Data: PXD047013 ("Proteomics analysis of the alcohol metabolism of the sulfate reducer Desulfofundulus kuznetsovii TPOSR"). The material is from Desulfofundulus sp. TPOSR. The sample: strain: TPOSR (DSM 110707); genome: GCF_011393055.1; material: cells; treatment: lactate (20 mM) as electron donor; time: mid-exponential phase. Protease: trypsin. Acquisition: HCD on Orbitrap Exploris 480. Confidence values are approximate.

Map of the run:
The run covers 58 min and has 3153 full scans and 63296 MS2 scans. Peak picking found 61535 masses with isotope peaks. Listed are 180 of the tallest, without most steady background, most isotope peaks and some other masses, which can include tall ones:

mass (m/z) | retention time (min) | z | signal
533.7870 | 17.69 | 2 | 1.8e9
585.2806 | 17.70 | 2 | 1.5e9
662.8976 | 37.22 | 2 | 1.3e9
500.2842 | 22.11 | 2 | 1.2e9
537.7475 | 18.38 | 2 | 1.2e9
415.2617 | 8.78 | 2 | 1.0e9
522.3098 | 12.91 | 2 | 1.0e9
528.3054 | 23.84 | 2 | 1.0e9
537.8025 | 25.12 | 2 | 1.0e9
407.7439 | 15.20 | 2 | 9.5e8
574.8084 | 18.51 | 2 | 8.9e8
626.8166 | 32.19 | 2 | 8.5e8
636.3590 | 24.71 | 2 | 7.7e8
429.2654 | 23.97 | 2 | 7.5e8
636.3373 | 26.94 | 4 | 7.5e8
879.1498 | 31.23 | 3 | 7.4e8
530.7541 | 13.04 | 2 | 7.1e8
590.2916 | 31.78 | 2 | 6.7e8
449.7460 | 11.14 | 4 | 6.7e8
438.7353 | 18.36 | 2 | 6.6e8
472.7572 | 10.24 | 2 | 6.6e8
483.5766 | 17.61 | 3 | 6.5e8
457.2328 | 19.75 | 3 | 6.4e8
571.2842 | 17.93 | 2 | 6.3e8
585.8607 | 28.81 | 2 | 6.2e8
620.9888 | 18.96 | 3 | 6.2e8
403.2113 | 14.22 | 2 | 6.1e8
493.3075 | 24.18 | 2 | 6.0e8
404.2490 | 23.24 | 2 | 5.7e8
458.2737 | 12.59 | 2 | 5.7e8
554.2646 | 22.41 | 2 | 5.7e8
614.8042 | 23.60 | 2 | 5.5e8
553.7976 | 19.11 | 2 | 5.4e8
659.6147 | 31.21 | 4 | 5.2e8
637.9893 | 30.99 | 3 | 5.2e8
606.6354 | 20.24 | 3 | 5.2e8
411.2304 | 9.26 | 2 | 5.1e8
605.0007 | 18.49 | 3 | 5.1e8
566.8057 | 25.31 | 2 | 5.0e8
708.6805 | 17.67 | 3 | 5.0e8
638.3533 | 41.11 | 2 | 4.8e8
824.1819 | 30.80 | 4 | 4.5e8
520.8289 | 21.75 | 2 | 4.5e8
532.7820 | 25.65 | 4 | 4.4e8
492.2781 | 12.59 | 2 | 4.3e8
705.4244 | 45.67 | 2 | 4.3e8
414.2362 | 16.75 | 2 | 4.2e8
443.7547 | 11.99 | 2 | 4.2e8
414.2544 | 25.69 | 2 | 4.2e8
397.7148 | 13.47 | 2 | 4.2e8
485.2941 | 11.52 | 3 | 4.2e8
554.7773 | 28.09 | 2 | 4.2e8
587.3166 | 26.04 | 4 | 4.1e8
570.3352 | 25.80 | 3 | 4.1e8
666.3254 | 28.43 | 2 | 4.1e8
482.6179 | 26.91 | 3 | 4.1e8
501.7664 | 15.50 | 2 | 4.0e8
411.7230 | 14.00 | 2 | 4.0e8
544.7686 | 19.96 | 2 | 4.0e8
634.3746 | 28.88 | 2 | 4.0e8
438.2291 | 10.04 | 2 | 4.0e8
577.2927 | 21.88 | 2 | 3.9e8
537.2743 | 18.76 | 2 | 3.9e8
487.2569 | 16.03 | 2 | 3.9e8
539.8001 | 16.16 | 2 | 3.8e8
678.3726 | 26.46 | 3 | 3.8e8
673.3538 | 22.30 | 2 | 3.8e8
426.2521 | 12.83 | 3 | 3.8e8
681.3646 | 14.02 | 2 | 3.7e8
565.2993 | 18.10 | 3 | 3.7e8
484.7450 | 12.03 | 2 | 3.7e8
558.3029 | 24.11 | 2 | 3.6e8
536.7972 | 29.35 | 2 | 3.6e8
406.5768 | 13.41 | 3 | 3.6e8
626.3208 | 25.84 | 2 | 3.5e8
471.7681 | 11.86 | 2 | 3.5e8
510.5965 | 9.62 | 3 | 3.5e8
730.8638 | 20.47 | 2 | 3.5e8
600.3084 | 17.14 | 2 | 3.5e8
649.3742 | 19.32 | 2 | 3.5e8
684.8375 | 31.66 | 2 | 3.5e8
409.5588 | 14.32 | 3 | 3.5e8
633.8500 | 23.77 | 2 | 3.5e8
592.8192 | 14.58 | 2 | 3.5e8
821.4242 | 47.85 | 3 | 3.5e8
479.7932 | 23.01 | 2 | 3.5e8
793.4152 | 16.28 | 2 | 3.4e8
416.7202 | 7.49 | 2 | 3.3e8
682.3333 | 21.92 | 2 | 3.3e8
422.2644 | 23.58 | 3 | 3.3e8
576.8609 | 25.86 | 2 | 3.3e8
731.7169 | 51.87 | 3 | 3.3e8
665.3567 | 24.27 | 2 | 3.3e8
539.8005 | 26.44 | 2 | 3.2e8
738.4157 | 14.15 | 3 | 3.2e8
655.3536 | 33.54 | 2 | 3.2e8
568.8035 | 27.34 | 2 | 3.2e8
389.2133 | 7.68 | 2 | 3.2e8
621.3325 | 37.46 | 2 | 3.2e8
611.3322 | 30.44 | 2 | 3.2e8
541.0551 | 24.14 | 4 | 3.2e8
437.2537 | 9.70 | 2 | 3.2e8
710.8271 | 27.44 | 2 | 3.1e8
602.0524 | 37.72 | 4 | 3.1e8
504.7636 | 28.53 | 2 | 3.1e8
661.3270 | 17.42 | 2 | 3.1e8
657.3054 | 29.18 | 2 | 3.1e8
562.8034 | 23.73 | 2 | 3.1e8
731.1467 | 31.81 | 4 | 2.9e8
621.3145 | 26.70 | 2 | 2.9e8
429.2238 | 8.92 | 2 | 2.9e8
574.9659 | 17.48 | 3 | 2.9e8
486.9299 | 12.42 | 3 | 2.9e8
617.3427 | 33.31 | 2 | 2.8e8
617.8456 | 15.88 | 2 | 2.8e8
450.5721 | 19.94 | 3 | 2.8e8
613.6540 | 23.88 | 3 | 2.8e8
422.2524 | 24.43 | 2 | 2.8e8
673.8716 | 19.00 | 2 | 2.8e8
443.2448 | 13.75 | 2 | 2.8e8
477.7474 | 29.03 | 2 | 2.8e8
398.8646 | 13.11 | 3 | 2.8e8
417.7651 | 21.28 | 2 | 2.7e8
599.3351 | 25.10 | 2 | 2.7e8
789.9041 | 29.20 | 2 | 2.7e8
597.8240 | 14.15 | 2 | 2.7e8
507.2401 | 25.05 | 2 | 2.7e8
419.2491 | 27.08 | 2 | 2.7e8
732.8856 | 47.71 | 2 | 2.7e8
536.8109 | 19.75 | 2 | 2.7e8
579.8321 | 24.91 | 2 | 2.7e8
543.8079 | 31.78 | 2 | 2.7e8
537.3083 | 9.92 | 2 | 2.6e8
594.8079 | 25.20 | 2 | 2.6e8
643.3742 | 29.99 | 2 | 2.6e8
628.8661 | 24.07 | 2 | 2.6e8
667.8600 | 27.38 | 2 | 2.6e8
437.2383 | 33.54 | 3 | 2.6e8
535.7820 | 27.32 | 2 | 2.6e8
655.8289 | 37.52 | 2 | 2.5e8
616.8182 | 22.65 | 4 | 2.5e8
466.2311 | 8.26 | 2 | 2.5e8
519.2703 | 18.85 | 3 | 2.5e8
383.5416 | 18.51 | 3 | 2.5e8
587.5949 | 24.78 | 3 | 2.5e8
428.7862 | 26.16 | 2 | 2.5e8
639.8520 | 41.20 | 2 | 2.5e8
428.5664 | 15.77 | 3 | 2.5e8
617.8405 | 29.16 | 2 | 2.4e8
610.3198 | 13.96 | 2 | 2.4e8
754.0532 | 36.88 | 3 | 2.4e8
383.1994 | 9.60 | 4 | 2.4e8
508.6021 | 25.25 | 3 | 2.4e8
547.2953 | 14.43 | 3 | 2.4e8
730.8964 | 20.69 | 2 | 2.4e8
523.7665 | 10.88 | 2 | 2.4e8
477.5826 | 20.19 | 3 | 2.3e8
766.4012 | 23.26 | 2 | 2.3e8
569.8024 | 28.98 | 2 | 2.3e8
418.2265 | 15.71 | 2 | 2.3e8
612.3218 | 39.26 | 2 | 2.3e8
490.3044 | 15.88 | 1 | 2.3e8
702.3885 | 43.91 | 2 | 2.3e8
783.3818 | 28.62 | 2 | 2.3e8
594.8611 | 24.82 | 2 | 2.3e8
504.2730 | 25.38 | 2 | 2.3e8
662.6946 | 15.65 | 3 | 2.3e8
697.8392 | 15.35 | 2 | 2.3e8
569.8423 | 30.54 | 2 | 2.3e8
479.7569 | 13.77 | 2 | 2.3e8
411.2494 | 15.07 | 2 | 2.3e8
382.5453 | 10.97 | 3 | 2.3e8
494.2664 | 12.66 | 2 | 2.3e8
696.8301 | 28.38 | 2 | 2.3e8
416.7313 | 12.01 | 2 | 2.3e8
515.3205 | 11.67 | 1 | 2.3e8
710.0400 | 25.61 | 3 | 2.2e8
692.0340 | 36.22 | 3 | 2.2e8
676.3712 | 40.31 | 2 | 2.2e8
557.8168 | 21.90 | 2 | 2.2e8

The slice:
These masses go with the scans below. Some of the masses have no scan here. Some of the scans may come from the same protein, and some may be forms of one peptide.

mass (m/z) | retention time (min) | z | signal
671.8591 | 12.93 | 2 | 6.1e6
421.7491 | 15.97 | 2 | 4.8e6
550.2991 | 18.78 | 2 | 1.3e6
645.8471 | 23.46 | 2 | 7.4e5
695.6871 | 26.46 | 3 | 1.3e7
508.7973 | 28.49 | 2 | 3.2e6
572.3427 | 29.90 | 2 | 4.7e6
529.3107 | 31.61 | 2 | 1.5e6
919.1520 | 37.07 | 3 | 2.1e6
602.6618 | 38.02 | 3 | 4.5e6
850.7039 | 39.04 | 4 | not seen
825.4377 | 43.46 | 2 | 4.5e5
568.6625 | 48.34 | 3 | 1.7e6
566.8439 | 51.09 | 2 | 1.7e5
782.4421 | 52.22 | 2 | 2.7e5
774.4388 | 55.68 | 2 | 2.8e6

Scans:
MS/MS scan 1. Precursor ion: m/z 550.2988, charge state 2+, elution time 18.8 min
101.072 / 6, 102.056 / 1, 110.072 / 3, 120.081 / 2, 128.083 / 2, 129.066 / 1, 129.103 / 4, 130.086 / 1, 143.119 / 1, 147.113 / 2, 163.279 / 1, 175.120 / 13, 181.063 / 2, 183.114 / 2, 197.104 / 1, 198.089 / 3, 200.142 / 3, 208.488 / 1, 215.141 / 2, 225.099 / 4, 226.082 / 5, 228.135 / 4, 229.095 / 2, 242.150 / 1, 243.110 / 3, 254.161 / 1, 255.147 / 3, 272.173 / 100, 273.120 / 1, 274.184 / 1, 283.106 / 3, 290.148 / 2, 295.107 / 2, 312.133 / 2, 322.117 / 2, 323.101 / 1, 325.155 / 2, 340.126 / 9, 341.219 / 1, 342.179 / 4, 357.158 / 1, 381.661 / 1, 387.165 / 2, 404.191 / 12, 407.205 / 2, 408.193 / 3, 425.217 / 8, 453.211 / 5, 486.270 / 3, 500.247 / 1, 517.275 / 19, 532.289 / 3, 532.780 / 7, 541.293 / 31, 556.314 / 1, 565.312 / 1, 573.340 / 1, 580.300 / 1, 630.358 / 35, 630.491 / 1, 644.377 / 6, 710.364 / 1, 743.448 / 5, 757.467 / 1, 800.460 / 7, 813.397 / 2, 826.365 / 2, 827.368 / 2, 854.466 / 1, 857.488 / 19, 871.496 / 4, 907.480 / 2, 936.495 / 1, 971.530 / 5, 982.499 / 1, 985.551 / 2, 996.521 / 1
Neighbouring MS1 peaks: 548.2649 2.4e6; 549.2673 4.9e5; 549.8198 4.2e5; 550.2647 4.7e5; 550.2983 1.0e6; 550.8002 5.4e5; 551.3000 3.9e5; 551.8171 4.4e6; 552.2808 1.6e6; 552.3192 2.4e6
Peaks accounted for:
m/z 175.12: y(1)+ +R
m/z 290.15: y(2)+ +D
m/z 404.19: y(3)+ +N
m/z 517.28: y(4)+ +I
m/z 630.36: y(5)+ +L
m/z 743.45: y(6)+ +I
m/z 800.46: y(7)+ +G
m/z 857.49: y(8)+ +G
m/z 971.53: y(9)+ +N
m/z 486.27: y(9)++
m/z 243.11: b(2)+ +QN
m/z 357.16: b(4)+ +GG
m/z 273.12: y(2)-NH3+
m/z 387.17: y(3)-NH3+
m/z 500.25: y(4)-NH3+
m/z 225.10: b(2)-H2O+
m/z 226.08: b(2)-NH3+
m/z 283.11: b(3)-NH3+
m/z 340.13: b(4)-NH3+
m/z 453.21: b(5)-NH3+
m/z 565.31: b(6)-H2O+
m/z 907.48: b(9)-H2O+
m/z 101.07: a(1)+
m/z 541.29: prec-H2O++
m/z 200.14: int. IN-CO
m/z 228.14: int. IN
m/z 229.10: int. NGG
m/z 341.22: int. LIN
m/z 342.18: int. NGGI
Call: QNGGILINDR, probability 99%
Protein: Succinate dehydrogenase / fumarate reductase flavoprotein subunit (SAMN02745219_03089, A0A1M6L904, Desulfofundulus thermosubterraneus)

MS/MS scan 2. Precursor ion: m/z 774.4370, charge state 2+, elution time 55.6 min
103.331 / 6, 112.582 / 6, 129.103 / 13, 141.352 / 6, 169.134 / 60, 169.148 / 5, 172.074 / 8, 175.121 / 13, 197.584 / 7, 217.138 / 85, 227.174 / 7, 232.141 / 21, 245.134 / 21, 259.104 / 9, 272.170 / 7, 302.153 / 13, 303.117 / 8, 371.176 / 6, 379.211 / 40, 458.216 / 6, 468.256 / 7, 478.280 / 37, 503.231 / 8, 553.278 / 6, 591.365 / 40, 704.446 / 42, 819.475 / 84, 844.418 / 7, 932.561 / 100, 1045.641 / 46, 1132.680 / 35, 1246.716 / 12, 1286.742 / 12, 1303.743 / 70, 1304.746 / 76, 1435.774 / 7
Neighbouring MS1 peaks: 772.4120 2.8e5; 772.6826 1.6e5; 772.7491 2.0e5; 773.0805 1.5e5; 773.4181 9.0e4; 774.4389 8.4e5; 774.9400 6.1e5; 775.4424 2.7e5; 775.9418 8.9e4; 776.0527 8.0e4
Peaks accounted for:
m/z 175.12: y(1)+ +R
m/z 232.14: y(2)+ +G
m/z 379.21: y(3)+ +F
m/z 478.28: y(4)+ +V
m/z 591.37: y(5)+ +I
m/z 704.45: y(6)+ +I
m/z 819.48: y(7)+ +D
m/z 932.56: y(8)+ +L
m/z 1045.64: y(9)+ +L
m/z 1132.68: y(10)+ +S
m/z 1246.72: y(11)+ +N
m/z 1303.74: y(12)+ +G
m/z 245.13: b(2)+ +LM
m/z 302.15: b(3)+ +G
m/z 503.23: b(5)+ +NS
m/z 844.42: b(8)+ +LLD
m/z 217.14: a(2)+
m/z 172.07: int. GN
m/z 259.10: int. GNS
m/z 1304.75: y(12)+ iso1
Call: LMGNSLLDIIVFGR, probability 99%
Protein: Succinate dehydrogenase / fumarate reductase flavoprotein subunit (SAMN02745219_03089, A0A1M6L904, Desulfofundulus thermosubterraneus)

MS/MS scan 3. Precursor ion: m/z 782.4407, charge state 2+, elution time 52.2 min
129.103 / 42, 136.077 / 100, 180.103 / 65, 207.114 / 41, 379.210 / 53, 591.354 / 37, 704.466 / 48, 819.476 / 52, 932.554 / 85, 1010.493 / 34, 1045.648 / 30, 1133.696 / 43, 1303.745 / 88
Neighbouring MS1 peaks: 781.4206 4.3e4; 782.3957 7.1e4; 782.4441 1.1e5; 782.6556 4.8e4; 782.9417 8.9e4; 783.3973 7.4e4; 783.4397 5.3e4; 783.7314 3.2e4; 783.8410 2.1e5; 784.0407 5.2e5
Against scan 2, this peptide measures about 16.01 Da heavier. The peaks in common include that scan's y(3)+, y(5)+, y(7)+, y(8)+, y(9)+ and y(12)+.
Peaks accounted for:
m/z 379.21: y(3)+ +FGR
m/z 591.35: y(5)+ +IV
m/z 819.48: y(7)+ +DI
m/z 932.55: y(8)+ +L
m/z 1045.65: y(9)+ +L
m/z 1303.75: y(12)+ +GNS
Call: LM(ox)GNSLLDIIVFGR, probability 90%
Protein: Succinate dehydrogenase / fumarate reductase flavoprotein subunit (SAMN02745219_03089, A0A1M6L904, Desulfofundulus thermosubterraneus)

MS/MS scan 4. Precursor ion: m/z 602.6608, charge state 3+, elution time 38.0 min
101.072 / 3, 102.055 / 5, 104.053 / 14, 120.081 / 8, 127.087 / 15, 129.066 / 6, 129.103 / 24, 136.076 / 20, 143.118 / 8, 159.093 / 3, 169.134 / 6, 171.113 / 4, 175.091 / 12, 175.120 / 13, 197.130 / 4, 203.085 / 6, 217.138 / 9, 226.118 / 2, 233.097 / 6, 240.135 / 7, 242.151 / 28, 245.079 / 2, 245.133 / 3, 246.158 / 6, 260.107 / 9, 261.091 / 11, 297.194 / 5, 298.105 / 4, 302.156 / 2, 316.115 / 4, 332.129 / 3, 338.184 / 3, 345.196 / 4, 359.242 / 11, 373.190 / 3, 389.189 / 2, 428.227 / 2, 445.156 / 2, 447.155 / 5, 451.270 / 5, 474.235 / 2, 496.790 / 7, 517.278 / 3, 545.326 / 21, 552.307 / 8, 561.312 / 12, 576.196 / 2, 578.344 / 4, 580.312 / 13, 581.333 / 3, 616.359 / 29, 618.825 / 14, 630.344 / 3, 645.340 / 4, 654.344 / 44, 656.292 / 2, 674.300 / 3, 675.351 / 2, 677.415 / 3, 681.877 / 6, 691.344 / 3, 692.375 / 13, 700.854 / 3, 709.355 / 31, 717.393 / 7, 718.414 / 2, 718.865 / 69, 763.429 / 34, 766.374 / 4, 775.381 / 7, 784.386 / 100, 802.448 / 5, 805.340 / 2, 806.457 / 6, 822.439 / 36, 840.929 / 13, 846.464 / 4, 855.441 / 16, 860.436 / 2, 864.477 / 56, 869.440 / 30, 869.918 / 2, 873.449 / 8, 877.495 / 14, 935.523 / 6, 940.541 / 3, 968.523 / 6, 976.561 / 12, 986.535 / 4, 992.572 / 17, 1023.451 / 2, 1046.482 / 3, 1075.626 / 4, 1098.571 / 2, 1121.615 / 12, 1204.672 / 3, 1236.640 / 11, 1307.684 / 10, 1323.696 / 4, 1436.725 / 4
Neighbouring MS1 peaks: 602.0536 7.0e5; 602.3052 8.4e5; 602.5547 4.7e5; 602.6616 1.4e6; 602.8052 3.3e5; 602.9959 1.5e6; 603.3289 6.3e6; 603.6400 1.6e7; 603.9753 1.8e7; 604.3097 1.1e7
Peaks accounted for:
m/z 175.12: y(1)+ +R
m/z 578.34: y(5)+
m/z 677.42: y(6)+ +V
m/z 806.46: y(7)+ +E
m/z 877.50: y(8)+ +A
m/z 976.56: y(9)+ +V
m/z 1075.63: y(10)+ +V
m/z 1204.67: y(11)+ +E
m/z 681.88: y(13)++ +GT
m/z 717.39: y(14)++ +A
m/z 802.45: y(16)++ +GL
m/z 203.09: b(2)+ +AM
m/z 260.11: b(3)+ +G
m/z 373.19: b(4)+ +L
m/z 561.31: y(5)-NH3+
m/z 175.09: a(2)+
m/z 345.20: a(4)+
m/z 102.06: E immonium
m/z 104.05: M immonium
m/z 120.08: F immonium
Call: AMGLAGTEVVAEVFAGKR, probability 90%
Protein: Nicotinate phosphoribosyltransferase (SAMN02745219_02873, A0A1M6KG07, Desulfofundulus thermosubterraneus)
Probably co-isolated: EGGLKPQYIIEELYR, 3+, precursor 603.33. Ions: y(2)+ 338.18, y(3)+ 451.27, y(4)+ 580.31, y(5)+ 709.36, y(6)+ 822.44, b(8)+ 873.45, y(7)+ 935.52, b(9)+ 986.54, y(10)+ 1323.70

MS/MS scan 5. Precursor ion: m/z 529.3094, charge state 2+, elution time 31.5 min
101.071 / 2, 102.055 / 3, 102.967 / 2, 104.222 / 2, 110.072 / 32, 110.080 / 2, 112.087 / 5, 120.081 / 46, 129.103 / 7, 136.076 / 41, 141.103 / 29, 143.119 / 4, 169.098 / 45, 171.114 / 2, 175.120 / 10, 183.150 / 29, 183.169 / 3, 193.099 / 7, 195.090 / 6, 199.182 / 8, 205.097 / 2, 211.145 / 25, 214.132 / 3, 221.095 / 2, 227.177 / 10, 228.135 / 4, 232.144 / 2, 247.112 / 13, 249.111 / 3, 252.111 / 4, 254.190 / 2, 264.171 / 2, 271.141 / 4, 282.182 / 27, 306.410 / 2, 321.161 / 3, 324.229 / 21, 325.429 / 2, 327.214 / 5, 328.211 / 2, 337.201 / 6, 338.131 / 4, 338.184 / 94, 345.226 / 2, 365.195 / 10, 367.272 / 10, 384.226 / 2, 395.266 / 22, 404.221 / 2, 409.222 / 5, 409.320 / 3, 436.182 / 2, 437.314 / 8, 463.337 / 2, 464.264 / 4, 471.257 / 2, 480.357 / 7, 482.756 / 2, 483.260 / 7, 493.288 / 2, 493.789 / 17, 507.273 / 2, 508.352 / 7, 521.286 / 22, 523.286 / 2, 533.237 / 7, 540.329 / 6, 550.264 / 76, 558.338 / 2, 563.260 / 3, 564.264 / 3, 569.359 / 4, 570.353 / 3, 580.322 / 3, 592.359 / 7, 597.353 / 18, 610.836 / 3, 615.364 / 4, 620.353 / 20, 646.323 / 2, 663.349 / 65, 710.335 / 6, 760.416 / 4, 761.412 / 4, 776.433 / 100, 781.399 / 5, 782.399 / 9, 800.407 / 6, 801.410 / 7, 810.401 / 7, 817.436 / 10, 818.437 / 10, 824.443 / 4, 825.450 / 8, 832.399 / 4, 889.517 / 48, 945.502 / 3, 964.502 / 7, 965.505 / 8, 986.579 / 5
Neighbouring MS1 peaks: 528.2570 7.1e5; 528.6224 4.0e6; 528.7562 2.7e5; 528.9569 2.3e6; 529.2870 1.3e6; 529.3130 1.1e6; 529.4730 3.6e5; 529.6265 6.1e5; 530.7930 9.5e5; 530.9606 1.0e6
Peaks accounted for:
m/z 175.12: y(1)+ +R
m/z 338.18: y(2)+ +Y
m/z 550.26: y(4)+ +PD
m/z 663.35: y(5)+ +L
m/z 776.43: y(6)+ +L
m/z 889.52: y(7)+ +I
m/z 986.58: y(8)+ +P
m/z 493.79: y(8)++
m/z 169.10: b(2)+ +AP
m/z 282.18: b(3)+ +I
m/z 395.27: b(4)+ +L
m/z 508.35: b(5)+ +L
m/z 436.18: y(3)-NH3+
m/z 533.24: y(4)-NH3+
m/z 646.32: y(5)-NH3+
m/z 264.17: b(3)-H2O+
m/z 141.10: a(2)+
m/z 254.19: a(3)+
m/z 367.27: a(4)+
m/z 480.36: a(5)+
m/z 183.15: int. PI-CO
m/z 199.18: int. IL-CO
m/z 211.15: int. PI
m/z 227.18: int. IL
m/z 324.23: int. PIL
m/z 437.31: int. PILL
m/z 112.09: R-NH3 immonium
m/z 136.08: Y immonium
Call: APILLPDYR, probability 99%
Protein: Succinate dehydrogenase / fumarate reductase flavoprotein subunit (SAMN02745219_03089, A0A1M6L904, Desulfofundulus thermosubterraneus)

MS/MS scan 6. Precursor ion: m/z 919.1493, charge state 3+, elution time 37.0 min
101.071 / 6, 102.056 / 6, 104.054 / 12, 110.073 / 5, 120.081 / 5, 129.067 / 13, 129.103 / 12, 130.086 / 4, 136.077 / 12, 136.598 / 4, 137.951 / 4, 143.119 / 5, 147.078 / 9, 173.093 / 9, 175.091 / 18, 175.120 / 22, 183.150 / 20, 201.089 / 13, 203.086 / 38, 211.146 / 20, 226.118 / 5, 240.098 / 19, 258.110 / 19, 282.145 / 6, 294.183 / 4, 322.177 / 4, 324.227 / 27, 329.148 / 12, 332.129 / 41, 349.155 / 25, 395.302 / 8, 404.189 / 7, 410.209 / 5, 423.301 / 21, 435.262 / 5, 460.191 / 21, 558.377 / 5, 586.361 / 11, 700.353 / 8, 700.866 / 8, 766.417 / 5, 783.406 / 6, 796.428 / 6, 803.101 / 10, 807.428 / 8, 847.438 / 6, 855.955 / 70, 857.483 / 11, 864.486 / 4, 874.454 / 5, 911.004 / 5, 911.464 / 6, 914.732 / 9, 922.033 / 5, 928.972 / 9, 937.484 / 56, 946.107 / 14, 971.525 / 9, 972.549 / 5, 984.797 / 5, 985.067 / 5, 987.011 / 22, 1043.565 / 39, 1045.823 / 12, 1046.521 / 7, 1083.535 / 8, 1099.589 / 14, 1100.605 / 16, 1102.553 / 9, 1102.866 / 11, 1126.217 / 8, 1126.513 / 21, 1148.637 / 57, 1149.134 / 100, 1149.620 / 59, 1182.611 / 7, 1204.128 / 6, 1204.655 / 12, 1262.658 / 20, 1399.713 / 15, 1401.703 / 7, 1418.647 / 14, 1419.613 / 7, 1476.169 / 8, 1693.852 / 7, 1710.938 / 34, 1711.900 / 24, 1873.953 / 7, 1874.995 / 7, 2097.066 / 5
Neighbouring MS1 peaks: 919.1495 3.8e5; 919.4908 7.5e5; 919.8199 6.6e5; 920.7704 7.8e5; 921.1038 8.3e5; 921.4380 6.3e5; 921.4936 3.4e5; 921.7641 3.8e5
Against scan 1, the neutral mass is about 1655.84 Da heavier. Shared peaks include scan 1's y(1)+, y(3)+, y(8)+ and y(9)+.
Peaks accounted for:
m/z 175.12: y(1)+ +R
m/z 404.19: y(3)+ +ND
m/z 857.48: y(8)+
m/z 971.53: y(9)+ +N
m/z 1099.59: y(10)+ +Q
m/z 1262.66: y(11)+ +Y
m/z 1399.71: y(12)+ +H
m/z 700.35: y(12)++
m/z 807.43: y(14)++ +TL
m/z 855.96: y(15)++ +P
m/z 1873.95: y(16)+ +Y
m/z 937.48: y(16)++
m/z 987.01: y(17)++ +V
m/z 1043.57: y(18)++ +L
m/z 1148.64: y(20)++ +PI
m/z 203.09: b(2)+ +MA
m/z 332.13: b(3)+ +E
m/z 460.19: b(4)+ +Q
m/z 783.41: b(7)+ +PIL
m/z 1693.85: y(15)-NH3+
m/z 847.44: y(15)-NH3++
m/z 928.97: y(16)-NH3++
m/z 1204.13: y(21)-NH3++
m/z 175.09: a(2)+
m/z 173.09: int. AE-CO
m/z 183.15: int. PI-CO
m/z 201.09: int. AE
m/z 211.15: int. PI
m/z 226.12: int. QP
m/z 240.10: int. EQ-H2O
m/z 258.11: int. EQ
m/z 324.23: int. PIL
m/z 329.15: int. AEQ
m/z 423.30: int. PILV
m/z 586.36: int. PILVY
m/z 101.07: Q immonium
m/z 102.06: E immonium
m/z 104.05: M immonium
m/z 110.07: H immonium
m/z 136.08: Y immonium
m/z 1149.13: y(20)++ iso1
Call: MAEQPILVYPTLHYQNGGILINDR, probability 99%
Protein: Succinate dehydrogenase / fumarate reductase flavoprotein subunit (SAMN02745219_03089, A0A1M6L904, Desulfofundulus thermosubterraneus)

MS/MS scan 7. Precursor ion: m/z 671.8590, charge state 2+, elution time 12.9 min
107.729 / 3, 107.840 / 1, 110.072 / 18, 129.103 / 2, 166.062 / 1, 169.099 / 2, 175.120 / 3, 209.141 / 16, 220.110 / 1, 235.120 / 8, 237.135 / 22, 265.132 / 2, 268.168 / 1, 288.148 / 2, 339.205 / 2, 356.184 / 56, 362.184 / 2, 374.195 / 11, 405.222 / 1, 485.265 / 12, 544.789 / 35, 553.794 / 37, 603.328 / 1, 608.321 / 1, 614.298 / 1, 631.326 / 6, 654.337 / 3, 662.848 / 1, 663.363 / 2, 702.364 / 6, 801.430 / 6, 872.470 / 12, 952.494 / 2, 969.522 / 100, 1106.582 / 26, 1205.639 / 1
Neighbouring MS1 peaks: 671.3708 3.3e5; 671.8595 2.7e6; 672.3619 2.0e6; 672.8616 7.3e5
Peaks accounted for:
m/z 175.12: y(1)+ +R
m/z 631.33: y(5)+
m/z 702.36: y(6)+ +A
m/z 801.43: y(7)+ +V
m/z 872.47: y(8)+ +A
m/z 969.52: y(9)+ +P
m/z 485.27: y(9)++
m/z 1106.58: y(10)+ +H
m/z 553.79: y(10)++
m/z 603.33: y(11)++ +V
m/z 237.14: b(2)+ +HV
m/z 374.20: b(3)+ +H
m/z 405.22: b(8)++
m/z 614.30: y(5)-NH3+
m/z 952.49: y(9)-NH3+
m/z 544.79: y(10)-H2O++
m/z 356.18: b(3)-H2O+
m/z 209.14: a(2)+
m/z 662.85: prec-H2O++
m/z 169.10: int. PA
m/z 235.12: int. HP
m/z 268.17: int. PAV
m/z 339.21: int. PAVA
m/z 110.07: H immonium
Call: HVHPAVAPVMER, probability 99%
Protein: Nicotinate phosphoribosyltransferase (SAMN02745219_02873, A0A1M6KG07, Desulfofundulus thermosubterraneus)

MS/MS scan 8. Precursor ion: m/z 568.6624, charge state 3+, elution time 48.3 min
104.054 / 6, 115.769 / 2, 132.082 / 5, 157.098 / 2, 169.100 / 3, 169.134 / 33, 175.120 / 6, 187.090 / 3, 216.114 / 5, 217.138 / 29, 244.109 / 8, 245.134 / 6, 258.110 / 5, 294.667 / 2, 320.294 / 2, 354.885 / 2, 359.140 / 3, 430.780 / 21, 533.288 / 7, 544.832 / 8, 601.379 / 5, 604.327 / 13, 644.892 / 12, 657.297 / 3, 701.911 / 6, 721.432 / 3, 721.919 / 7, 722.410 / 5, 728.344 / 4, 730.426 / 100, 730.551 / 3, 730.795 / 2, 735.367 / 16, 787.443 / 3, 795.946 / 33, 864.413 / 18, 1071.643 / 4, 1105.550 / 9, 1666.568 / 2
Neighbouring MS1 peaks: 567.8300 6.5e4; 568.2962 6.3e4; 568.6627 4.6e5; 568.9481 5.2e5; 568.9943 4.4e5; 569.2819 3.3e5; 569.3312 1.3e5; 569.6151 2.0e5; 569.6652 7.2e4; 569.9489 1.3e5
Peaks accounted for:
m/z 175.12: y(1)+ +R
m/z 430.78: y(7)++
m/z 544.83: y(9)++ +LD
m/z 601.38: y(10)++ +L
m/z 644.89: y(11)++ +S
m/z 701.91: y(12)++ +N
m/z 730.43: y(13)++ +G
m/z 795.95: y(14)++ +M
m/z 245.13: b(2)+ +LM
m/z 1071.64: y(9)-NH3+
m/z 721.92: y(13)-NH3++
m/z 787.44: y(14)-NH3++
m/z 217.14: a(2)+
m/z 104.05: M immonium
Call: LMGNSLLDIIVFGRR, probability 99%
Protein: Succinate dehydrogenase / fumarate reductase flavoprotein subunit (SAMN02745219_03089, A0A1M6L904, Desulfofundulus thermosubterraneus)
Probably co-isolated: GWDAAVGAIEMANLMR, 3+, precursor 568.95. Ions: b(2)+ 244.11, y(4)+ 533.29, y(5)+ 604.33, b(8)+ 728.34, y(6)+ 735.37, y(7)+ 864.41, y(10)+ 1105.55

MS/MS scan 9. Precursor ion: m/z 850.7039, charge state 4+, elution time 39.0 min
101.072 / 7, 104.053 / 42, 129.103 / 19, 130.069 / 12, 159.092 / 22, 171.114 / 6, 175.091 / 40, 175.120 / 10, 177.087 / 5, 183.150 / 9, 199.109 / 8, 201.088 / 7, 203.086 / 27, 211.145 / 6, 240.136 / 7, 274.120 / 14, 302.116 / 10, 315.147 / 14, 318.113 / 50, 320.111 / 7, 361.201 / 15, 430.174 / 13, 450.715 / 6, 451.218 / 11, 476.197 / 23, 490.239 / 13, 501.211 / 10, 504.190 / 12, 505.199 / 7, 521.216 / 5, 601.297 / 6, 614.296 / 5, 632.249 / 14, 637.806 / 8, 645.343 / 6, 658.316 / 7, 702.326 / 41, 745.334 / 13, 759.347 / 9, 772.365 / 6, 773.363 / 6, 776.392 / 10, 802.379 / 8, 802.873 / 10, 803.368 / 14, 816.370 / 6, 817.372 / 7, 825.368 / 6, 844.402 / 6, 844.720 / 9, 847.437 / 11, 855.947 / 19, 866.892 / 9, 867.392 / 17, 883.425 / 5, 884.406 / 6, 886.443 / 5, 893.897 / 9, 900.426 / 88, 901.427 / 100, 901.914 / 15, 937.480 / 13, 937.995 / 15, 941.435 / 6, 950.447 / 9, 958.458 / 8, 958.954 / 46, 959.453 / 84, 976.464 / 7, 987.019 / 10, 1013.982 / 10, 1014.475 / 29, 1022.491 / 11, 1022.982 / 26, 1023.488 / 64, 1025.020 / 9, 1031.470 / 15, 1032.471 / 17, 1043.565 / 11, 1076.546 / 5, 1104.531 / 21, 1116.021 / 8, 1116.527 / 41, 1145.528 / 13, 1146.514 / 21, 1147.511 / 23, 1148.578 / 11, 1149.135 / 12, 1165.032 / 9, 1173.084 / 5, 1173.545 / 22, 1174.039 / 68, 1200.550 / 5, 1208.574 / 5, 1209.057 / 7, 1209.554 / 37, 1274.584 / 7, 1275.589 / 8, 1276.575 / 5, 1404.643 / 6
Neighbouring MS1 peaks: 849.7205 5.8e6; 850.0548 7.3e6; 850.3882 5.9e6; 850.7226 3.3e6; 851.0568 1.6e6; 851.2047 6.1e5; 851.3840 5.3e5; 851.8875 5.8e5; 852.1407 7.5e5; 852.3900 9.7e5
Against scan 6, this peptide measures about 644.36 Da heavier. Shared peaks include scan 6's y(1)+, y(15)++, y(16)++, y(17)++ and y(18)++. Moved by the same mass: that scan's b(2)+ to 847.44 (b(7)+ here), b(4)+ to 1104.53 (b(9)+ here).
Peaks accounted for:
m/z 175.12: y(1)+ +R
m/z 855.95: y(15)++
m/z 937.48: y(16)++ +Y
m/z 987.02: y(17)++ +V
m/z 1043.57: y(18)++ +L
m/z 645.34: b(5)+
m/z 776.39: b(6)+ +M
m/z 847.44: b(7)+ +A
m/z 976.46: b(8)+ +E
m/z 1104.53: b(9)+ +Q
m/z 601.30: b(10)++ +P
m/z 886.44: b(23)+++
m/z 759.35: b(6)-NH3+
m/z 958.46: b(8)-H2O+
m/z 959.45: b(8)-NH3+
m/z 101.07: Q immonium
m/z 104.05: M immonium
Call: RFNINMAEQPILVYPTLHYQNGGILINDR, probability 90%
Protein: Succinate dehydrogenase / fumarate reductase flavoprotein subunit (SAMN02745219_03089, A0A1M6L904, Desulfofundulus thermosubterraneus)

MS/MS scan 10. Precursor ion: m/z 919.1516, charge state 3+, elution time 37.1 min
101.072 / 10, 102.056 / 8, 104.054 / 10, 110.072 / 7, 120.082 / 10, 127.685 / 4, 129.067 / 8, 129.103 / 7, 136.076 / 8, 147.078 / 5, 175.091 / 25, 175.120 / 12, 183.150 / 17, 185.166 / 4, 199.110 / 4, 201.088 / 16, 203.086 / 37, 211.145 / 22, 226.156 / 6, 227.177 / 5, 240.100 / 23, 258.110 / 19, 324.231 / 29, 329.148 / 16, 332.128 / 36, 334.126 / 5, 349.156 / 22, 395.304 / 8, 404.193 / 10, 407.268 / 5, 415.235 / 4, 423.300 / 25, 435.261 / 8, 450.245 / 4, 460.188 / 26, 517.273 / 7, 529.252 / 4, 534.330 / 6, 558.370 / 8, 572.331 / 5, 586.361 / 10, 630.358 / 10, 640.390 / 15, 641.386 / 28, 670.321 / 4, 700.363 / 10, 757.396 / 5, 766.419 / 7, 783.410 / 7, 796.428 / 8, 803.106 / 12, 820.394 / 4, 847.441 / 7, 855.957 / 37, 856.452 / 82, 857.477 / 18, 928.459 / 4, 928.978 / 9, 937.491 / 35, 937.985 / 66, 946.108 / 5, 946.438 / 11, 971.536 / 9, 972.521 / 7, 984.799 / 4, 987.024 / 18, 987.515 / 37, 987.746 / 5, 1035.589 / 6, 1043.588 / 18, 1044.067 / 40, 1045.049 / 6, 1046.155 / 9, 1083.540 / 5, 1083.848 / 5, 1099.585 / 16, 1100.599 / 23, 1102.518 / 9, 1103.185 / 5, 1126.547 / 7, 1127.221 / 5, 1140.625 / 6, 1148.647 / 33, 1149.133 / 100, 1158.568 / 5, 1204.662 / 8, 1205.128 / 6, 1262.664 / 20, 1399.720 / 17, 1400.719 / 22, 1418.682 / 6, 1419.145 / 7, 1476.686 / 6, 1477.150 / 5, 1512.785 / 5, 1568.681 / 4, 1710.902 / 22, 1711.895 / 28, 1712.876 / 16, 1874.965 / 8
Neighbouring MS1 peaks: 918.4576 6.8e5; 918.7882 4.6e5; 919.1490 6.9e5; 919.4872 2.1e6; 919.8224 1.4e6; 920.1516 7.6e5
The same precursor as scan 6 and at about the same time. Recurring here: that scan's y(10)+, y(11)+, y(12)+, y(12)++, y(15)++, y(16)++, y(17)++ and y(20)++.
Peaks accounted for:
m/z 175.12: y(1)+ +R
m/z 404.19: y(3)+ +ND
m/z 517.27: y(4)+ +I
m/z 630.36: y(5)+ +L
m/z 857.48: y(8)+ +GGI
m/z 971.54: y(9)+ +N
m/z 1099.59: y(10)+ +Q
m/z 1262.66: y(11)+ +Y
m/z 1399.72: y(12)+ +H
m/z 700.36: y(12)++
m/z 1512.79: y(13)+ +L
m/z 1710.90: y(15)+ +PT
m/z 855.96: y(15)++
m/z 937.49: y(16)++ +Y
m/z 987.02: y(17)++ +V
m/z 1148.65: y(20)++ +PIL
m/z 203.09: b(2)+ +MA
m/z 332.13: b(3)+ +E
m/z 460.19: b(4)+ +Q
m/z 670.32: b(6)+ +PI
m/z 783.41: b(7)+ +L
m/z 847.44: y(15)-NH3++
m/z 928.98: y(16)-NH3++
m/z 175.09: a(2)+
m/z 324.23: int. PIL
m/z 329.15: int. AEQ
m/z 423.30: int. PILV
m/z 586.36: int. PILVY
m/z 101.07: Q immonium
m/z 102.06: E immonium
m/z 104.05: M immonium
m/z 110.07: H immonium
m/z 136.08: Y immonium
m/z 937.99: y(16)++ iso1
m/z 1400.72: y(12)+ iso1
m/z 1711.90: y(15)+ iso1
Call: MAEQPILVYPTLHYQNGGILINDR, probability 99%
Protein: Succinate dehydrogenase / fumarate reductase flavoprotein subunit (SAMN02745219_03089, A0A1M6L904, Desulfofundulus thermosubterraneus)

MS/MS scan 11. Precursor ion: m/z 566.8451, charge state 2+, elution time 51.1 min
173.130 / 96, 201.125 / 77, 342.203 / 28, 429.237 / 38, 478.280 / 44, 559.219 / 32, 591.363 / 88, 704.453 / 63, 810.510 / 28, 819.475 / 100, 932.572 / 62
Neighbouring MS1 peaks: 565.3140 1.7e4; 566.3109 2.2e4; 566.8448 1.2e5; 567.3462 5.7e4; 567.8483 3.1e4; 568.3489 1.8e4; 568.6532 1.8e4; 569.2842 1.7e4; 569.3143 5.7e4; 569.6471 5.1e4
Relative to scan 2, the neutral mass is about 415.18 Da lighter. Recurring here: scan 2's y(4)+, y(5)+, y(6)+, y(7)+ and y(8)+. Shifted by that mass: scan 2's b(8)+ to 429.24 (b(4)+ here).
Peaks accounted for:
m/z 478.28: y(4)+
m/z 591.36: y(5)+ +I
m/z 704.45: y(6)+ +I
m/z 819.48: y(7)+ +D
m/z 932.57: y(8)+ +L
m/z 201.13: b(2)+ +SL
m/z 429.24: b(4)+ +LD
m/z 173.13: a(2)+
m/z 342.20: int. LLD
Call: SLLDIIVFGR, probability 99%
Protein: Succinate dehydrogenase / fumarate reductase flavoprotein subunit (SAMN02745219_03089, A0A1M6L904, Desulfofundulus thermosubterraneus)

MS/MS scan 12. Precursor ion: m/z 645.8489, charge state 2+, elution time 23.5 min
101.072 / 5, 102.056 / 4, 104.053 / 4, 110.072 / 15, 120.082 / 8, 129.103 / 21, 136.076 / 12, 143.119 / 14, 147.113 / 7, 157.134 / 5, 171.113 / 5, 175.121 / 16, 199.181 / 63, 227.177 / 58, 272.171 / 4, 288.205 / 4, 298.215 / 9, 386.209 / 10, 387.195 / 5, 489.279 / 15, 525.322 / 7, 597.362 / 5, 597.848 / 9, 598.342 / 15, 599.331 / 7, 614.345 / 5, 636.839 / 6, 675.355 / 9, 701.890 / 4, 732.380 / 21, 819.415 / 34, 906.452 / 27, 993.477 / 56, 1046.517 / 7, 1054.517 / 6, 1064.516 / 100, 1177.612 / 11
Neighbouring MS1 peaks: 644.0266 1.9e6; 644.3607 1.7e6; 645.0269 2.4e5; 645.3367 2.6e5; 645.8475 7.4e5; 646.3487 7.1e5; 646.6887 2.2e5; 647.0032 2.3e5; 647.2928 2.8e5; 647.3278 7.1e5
Peaks accounted for:
m/z 175.12: y(1)+ +R
m/z 489.28: y(5)+
m/z 675.36: y(6)+ +W
m/z 732.38: y(7)+ +G
m/z 819.42: y(8)+ +S
m/z 906.45: y(9)+ +S
m/z 993.48: y(10)+ +S
m/z 1064.52: y(11)+ +A
m/z 1177.61: y(12)+ +L
m/z 227.18: b(2)+ +IL
m/z 298.22: b(3)+ +A
m/z 1046.52: y(11)-H2O+
m/z 199.18: a(2)+
m/z 636.84: prec-H2O++
Call: ILASSSGWATAAR, probability 99%
Protein: Nicotinate phosphoribosyltransferase (SAMN02745219_02873, A0A1M6KG07, Desulfofundulus thermosubterraneus)

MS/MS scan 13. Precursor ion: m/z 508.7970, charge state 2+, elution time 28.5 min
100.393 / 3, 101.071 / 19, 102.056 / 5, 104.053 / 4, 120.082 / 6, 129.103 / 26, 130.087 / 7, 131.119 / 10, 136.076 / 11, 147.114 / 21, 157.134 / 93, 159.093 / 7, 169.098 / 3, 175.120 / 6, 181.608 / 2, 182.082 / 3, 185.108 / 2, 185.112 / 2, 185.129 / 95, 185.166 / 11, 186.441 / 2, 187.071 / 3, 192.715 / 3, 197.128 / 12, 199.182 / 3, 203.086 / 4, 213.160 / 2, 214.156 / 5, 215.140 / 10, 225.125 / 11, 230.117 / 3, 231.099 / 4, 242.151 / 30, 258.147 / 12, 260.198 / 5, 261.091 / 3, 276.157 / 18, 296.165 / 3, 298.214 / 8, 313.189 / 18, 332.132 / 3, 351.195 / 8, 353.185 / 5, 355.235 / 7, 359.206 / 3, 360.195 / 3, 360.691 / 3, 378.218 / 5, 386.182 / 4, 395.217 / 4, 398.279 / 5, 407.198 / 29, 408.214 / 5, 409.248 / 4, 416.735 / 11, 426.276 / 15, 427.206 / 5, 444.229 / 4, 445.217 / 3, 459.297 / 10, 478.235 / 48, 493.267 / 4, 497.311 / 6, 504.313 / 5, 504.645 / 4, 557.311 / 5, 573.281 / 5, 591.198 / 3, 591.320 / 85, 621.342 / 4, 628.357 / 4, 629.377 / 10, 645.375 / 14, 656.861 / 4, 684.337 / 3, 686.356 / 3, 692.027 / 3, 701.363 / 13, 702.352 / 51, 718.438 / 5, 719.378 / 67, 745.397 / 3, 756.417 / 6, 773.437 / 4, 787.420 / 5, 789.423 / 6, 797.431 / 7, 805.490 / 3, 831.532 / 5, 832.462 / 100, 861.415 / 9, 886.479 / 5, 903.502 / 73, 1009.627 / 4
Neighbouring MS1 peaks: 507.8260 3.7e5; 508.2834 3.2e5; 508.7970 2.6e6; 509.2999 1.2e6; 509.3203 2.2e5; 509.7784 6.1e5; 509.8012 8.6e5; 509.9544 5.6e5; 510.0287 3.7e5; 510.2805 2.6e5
Peaks accounted for:
m/z 147.11: y(1)+ +K
m/z 276.16: y(2)+ +E
m/z 407.20: y(3)+ +M
m/z 478.24: y(4)+ +A
m/z 591.32: y(5)+ +L
m/z 296.17: y(5)++
m/z 719.38: y(6)+ +Q
m/z 360.20: y(6)++
m/z 832.46: y(7)+ +L
m/z 416.74: y(7)++
m/z 903.50: y(8)+ +A
m/z 185.13: b(2)+ +LA
m/z 298.21: b(3)+ +L
m/z 426.28: b(4)+ +Q
m/z 129.10: y(1)-H2O+
m/z 130.09: y(1)-NH3+
m/z 258.15: y(2)-H2O+
m/z 701.36: y(6)-H2O+
m/z 702.35: y(6)-NH3+
m/z 886.48: y(8)-NH3+
m/z 409.25: b(4)-NH3+
m/z 157.13: a(2)+
m/z 398.28: a(4)+
m/z 203.09: int. AM
m/z 214.16: int. LQ-CO
m/z 242.15: int. LQ
m/z 261.09: int. ME
m/z 313.19: int. ALQ
m/z 355.24: int. LQL
m/z 444.23: int. QLAM
m/z 445.22: int. LAME
m/z 101.07: Q immonium
m/z 102.06: E immonium
m/z 104.05: M immonium
Call: LALQLAMEK, probability 99%
Protein: Antitoxin (SAMN02745219_01594, A0A1M6FY58, Desulfofundulus thermosubterraneus)

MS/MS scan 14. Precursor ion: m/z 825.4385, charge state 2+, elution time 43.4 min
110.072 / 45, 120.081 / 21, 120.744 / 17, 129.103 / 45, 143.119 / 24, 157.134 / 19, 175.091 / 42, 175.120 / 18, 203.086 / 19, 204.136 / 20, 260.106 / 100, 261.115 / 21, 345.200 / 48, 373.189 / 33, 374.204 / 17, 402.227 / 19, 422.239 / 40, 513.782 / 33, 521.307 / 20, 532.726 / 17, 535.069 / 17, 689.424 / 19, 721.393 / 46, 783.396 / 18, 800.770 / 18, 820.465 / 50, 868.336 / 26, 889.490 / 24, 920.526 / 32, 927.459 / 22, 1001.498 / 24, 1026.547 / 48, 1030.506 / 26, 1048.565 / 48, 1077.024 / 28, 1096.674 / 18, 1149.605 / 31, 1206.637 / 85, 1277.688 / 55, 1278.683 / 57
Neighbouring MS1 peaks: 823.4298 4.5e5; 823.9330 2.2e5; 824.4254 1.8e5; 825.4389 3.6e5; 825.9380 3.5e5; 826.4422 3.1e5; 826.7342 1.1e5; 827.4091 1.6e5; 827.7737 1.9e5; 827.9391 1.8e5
Relative to scan 4, the neutral mass is about 156.10 Da lighter. Recurring here: scan 4's b(2)+, b(3)+ and b(4)+. Shifted by that mass: scan 4's y(5)+ to 422.24 (y(4)+ here), y(6)+ to 521.31 (y(5)+ here), y(8)+ to 721.39 (y(7)+ here), y(9)+ to 820.47 (y(8)+ here), y(11)+ to 1048.57 (y(10)+ here).
Peaks accounted for:
m/z 204.14: y(2)+ +GK
m/z 422.24: y(4)+ +FA
m/z 521.31: y(5)+ +V
m/z 721.39: y(7)+ +AE
m/z 820.47: y(8)+ +V
m/z 1048.57: y(10)+ +EV
m/z 1149.61: y(11)+ +T
m/z 1206.64: y(12)+ +G
m/z 1277.69: y(13)+ +A
m/z 203.09: b(2)+ +AM
m/z 260.11: b(3)+ +G
m/z 373.19: b(4)+ +L
m/z 129.10: y(1)-H2O+
m/z 175.09: a(2)+
m/z 120.08: F immonium
m/z 1278.68: y(13)+ iso1
Call: AMGLAGTEVVAEVFAGK, probability 99%
Protein: Nicotinate phosphoribosyltransferase (SAMN02745219_02873, A0A1M6KG07, Desulfofundulus thermosubterraneus)

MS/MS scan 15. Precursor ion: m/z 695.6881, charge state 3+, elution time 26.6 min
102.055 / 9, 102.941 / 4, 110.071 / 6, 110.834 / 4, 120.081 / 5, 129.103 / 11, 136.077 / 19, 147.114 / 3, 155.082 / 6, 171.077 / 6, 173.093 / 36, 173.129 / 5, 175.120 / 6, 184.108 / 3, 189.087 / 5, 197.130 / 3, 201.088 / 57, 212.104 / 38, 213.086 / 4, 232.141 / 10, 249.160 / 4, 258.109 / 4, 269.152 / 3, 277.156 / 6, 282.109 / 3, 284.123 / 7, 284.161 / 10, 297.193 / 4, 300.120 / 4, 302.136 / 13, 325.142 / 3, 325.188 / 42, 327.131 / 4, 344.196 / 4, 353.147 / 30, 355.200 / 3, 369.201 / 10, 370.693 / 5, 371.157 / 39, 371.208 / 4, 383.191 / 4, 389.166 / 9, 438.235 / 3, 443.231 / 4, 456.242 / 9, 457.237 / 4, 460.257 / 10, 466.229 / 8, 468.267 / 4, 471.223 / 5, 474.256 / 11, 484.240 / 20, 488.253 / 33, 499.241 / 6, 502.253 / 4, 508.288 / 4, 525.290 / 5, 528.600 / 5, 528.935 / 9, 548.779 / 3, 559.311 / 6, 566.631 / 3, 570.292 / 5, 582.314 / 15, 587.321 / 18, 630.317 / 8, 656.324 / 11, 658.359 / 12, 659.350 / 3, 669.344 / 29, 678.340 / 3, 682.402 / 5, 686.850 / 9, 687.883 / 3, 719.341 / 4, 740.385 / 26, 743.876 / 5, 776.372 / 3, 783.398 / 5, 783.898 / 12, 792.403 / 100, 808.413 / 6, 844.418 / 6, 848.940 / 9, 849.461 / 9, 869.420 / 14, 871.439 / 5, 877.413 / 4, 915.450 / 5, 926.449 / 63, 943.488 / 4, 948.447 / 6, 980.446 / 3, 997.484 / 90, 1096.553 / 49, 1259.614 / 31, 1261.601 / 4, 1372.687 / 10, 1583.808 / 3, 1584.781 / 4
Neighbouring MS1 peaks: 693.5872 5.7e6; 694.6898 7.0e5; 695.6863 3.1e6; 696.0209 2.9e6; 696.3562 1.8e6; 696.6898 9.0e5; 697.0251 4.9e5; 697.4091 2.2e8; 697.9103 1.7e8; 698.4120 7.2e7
Peaks accounted for:
m/z 175.12: y(1)+ +R
m/z 232.14: y(2)+ +G
m/z 369.20: y(3)+ +H
m/z 468.27: y(4)+ +V
m/z 525.29: y(5)+ +G
m/z 582.31: y(6)+ +G
m/z 669.34: y(7)+ +S
m/z 740.39: y(8)+ +A
m/z 370.69: y(8)++
m/z 869.42: y(9)+ +E
m/z 926.45: y(10)+ +G
m/z 997.48: y(11)+ +A
m/z 499.24: y(11)++
m/z 1096.55: y(12)+ +V
m/z 548.78: y(12)++
m/z 1259.61: y(13)+ +Y
m/z 630.32: y(13)++
m/z 1372.69: y(14)+ +L
m/z 686.85: y(14)++
m/z 743.88: y(15)++ +N
m/z 1583.81: y(16)+ +P
m/z 792.40: y(16)++
m/z 848.94: y(17)++ +I
m/z 201.09: b(2)+ +AE
m/z 302.14: b(3)+ +T
m/z 389.17: b(4)+ +S
m/z 502.25: b(5)+ +I
m/z 980.45: y(11)-NH3+
m/z 678.34: y(14)-NH3++
m/z 783.40: y(16)-H2O++
m/z 783.90: y(16)-NH3++
m/z 284.12: b(3)-H2O+
m/z 371.16: b(4)-H2O+
m/z 484.24: b(5)-H2O+
m/z 808.41: b(8)-H2O+
m/z 173.09: a(2)+
m/z 474.26: a(5)+
m/z 171.08: int. TS-H2O
m/z 184.11: int. PN-CO
m/z 189.09: int. TS
m/z 212.10: int. PN
m/z 249.16: int. LY-CO
m/z 258.11: int. AGE
m/z 277.16: int. LY
m/z 325.19: int. IPN
m/z 488.25: int. PNLY
m/z 587.32: int. PNLYV
m/z 658.36: int. PNLYVA
m/z 102.06: E immonium
m/z 110.07: H immonium
m/z 136.08: Y immonium
Call: AETSIPNLYVAGEASGGVHGR, probability 99%
Protein: Succinate dehydrogenase / fumarate reductase flavoprotein subunit (SAMN02745219_03089, A0A1M6L904, Desulfofundulus thermosubterraneus)
Probably co-isolated: VPFVASAPEAMSGK, 2+, precursor 695.86. Ions: y(1)+ 147.11, b(2)+ 197.13, b(3)+ 344.20, y(7)+ 719.34, y(9)+ 877.41, y(10)+ 948.45

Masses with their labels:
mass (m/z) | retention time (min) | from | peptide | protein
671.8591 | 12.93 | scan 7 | HVHPAVAPVMER | Nicotinate phosphoribosyltransferase (A0A1M6KG07)
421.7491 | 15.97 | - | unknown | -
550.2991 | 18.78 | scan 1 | QNGGILINDR | Succinate dehydrogenase / fumarate reductase flavoprotein subunit (A0A1M6L904)
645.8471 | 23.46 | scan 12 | ILASSSGWATAAR | Nicotinate phosphoribosyltransferase (A0A1M6KG07)
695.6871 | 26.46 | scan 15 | AETSIPNLYVAGEASGGVHGR | Succinate dehydrogenase / fumarate reductase flavoprotein subunit (A0A1M6L904)
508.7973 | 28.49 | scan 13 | LALQLAMEK | Antitoxin (A0A1M6FY58)
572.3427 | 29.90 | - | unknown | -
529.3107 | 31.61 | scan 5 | APILLPDYR | Succinate dehydrogenase / fumarate reductase flavoprotein subunit (A0A1M6L904)
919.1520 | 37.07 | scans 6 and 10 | MAEQPILVYPTLHYQNGGILINDR | Succinate dehydrogenase / fumarate reductase flavoprotein subunit (A0A1M6L904)
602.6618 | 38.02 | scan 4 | AMGLAGTEVVAEVFAGKR | Nicotinate phosphoribosyltransferase (A0A1M6KG07)
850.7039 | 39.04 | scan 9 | RFNINMAEQPILVYPTLHYQNGGILINDR | Succinate dehydrogenase / fumarate reductase flavoprotein subunit (A0A1M6L904)
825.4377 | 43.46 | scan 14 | AMGLAGTEVVAEVFAGK | Nicotinate phosphoribosyltransferase (A0A1M6KG07)
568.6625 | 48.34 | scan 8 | LMGNSLLDIIVFGRR | Succinate dehydrogenase / fumarate reductase flavoprotein subunit (A0A1M6L904)
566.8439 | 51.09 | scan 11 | SLLDIIVFGR | Succinate dehydrogenase / fumarate reductase flavoprotein subunit (A0A1M6L904)
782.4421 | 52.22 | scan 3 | LM(ox)GNSLLDIIVFGR | Succinate dehydrogenase / fumarate reductase flavoprotein subunit (A0A1M6L904)
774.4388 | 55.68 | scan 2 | LMGNSLLDIIVFGR | Succinate dehydrogenase / fumarate reductase flavoprotein subunit (A0A1M6L904)

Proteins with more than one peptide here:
- Scans 1, 2, 3, 5, 6, 8, 9, 10, 11 and 15: 8 peptides of Succinate dehydrogenase / fumarate reductase flavoprotein subunit (SAMN02745219_03089, A0A1M6L904, Desulfofundulus thermosubterraneus). These scans cover residues 415-464, 467-481 and 520-528 of its 533 residues.
- Scans 4, 7, 12 and 14: 4 peptides of Nicotinate phosphoribosyltransferase (SAMN02745219_02873, A0A1M6KG07, Desulfofundulus thermosubterraneus). These scans cover residues 51-68, 123-135 and 153-164 of its 347 residues.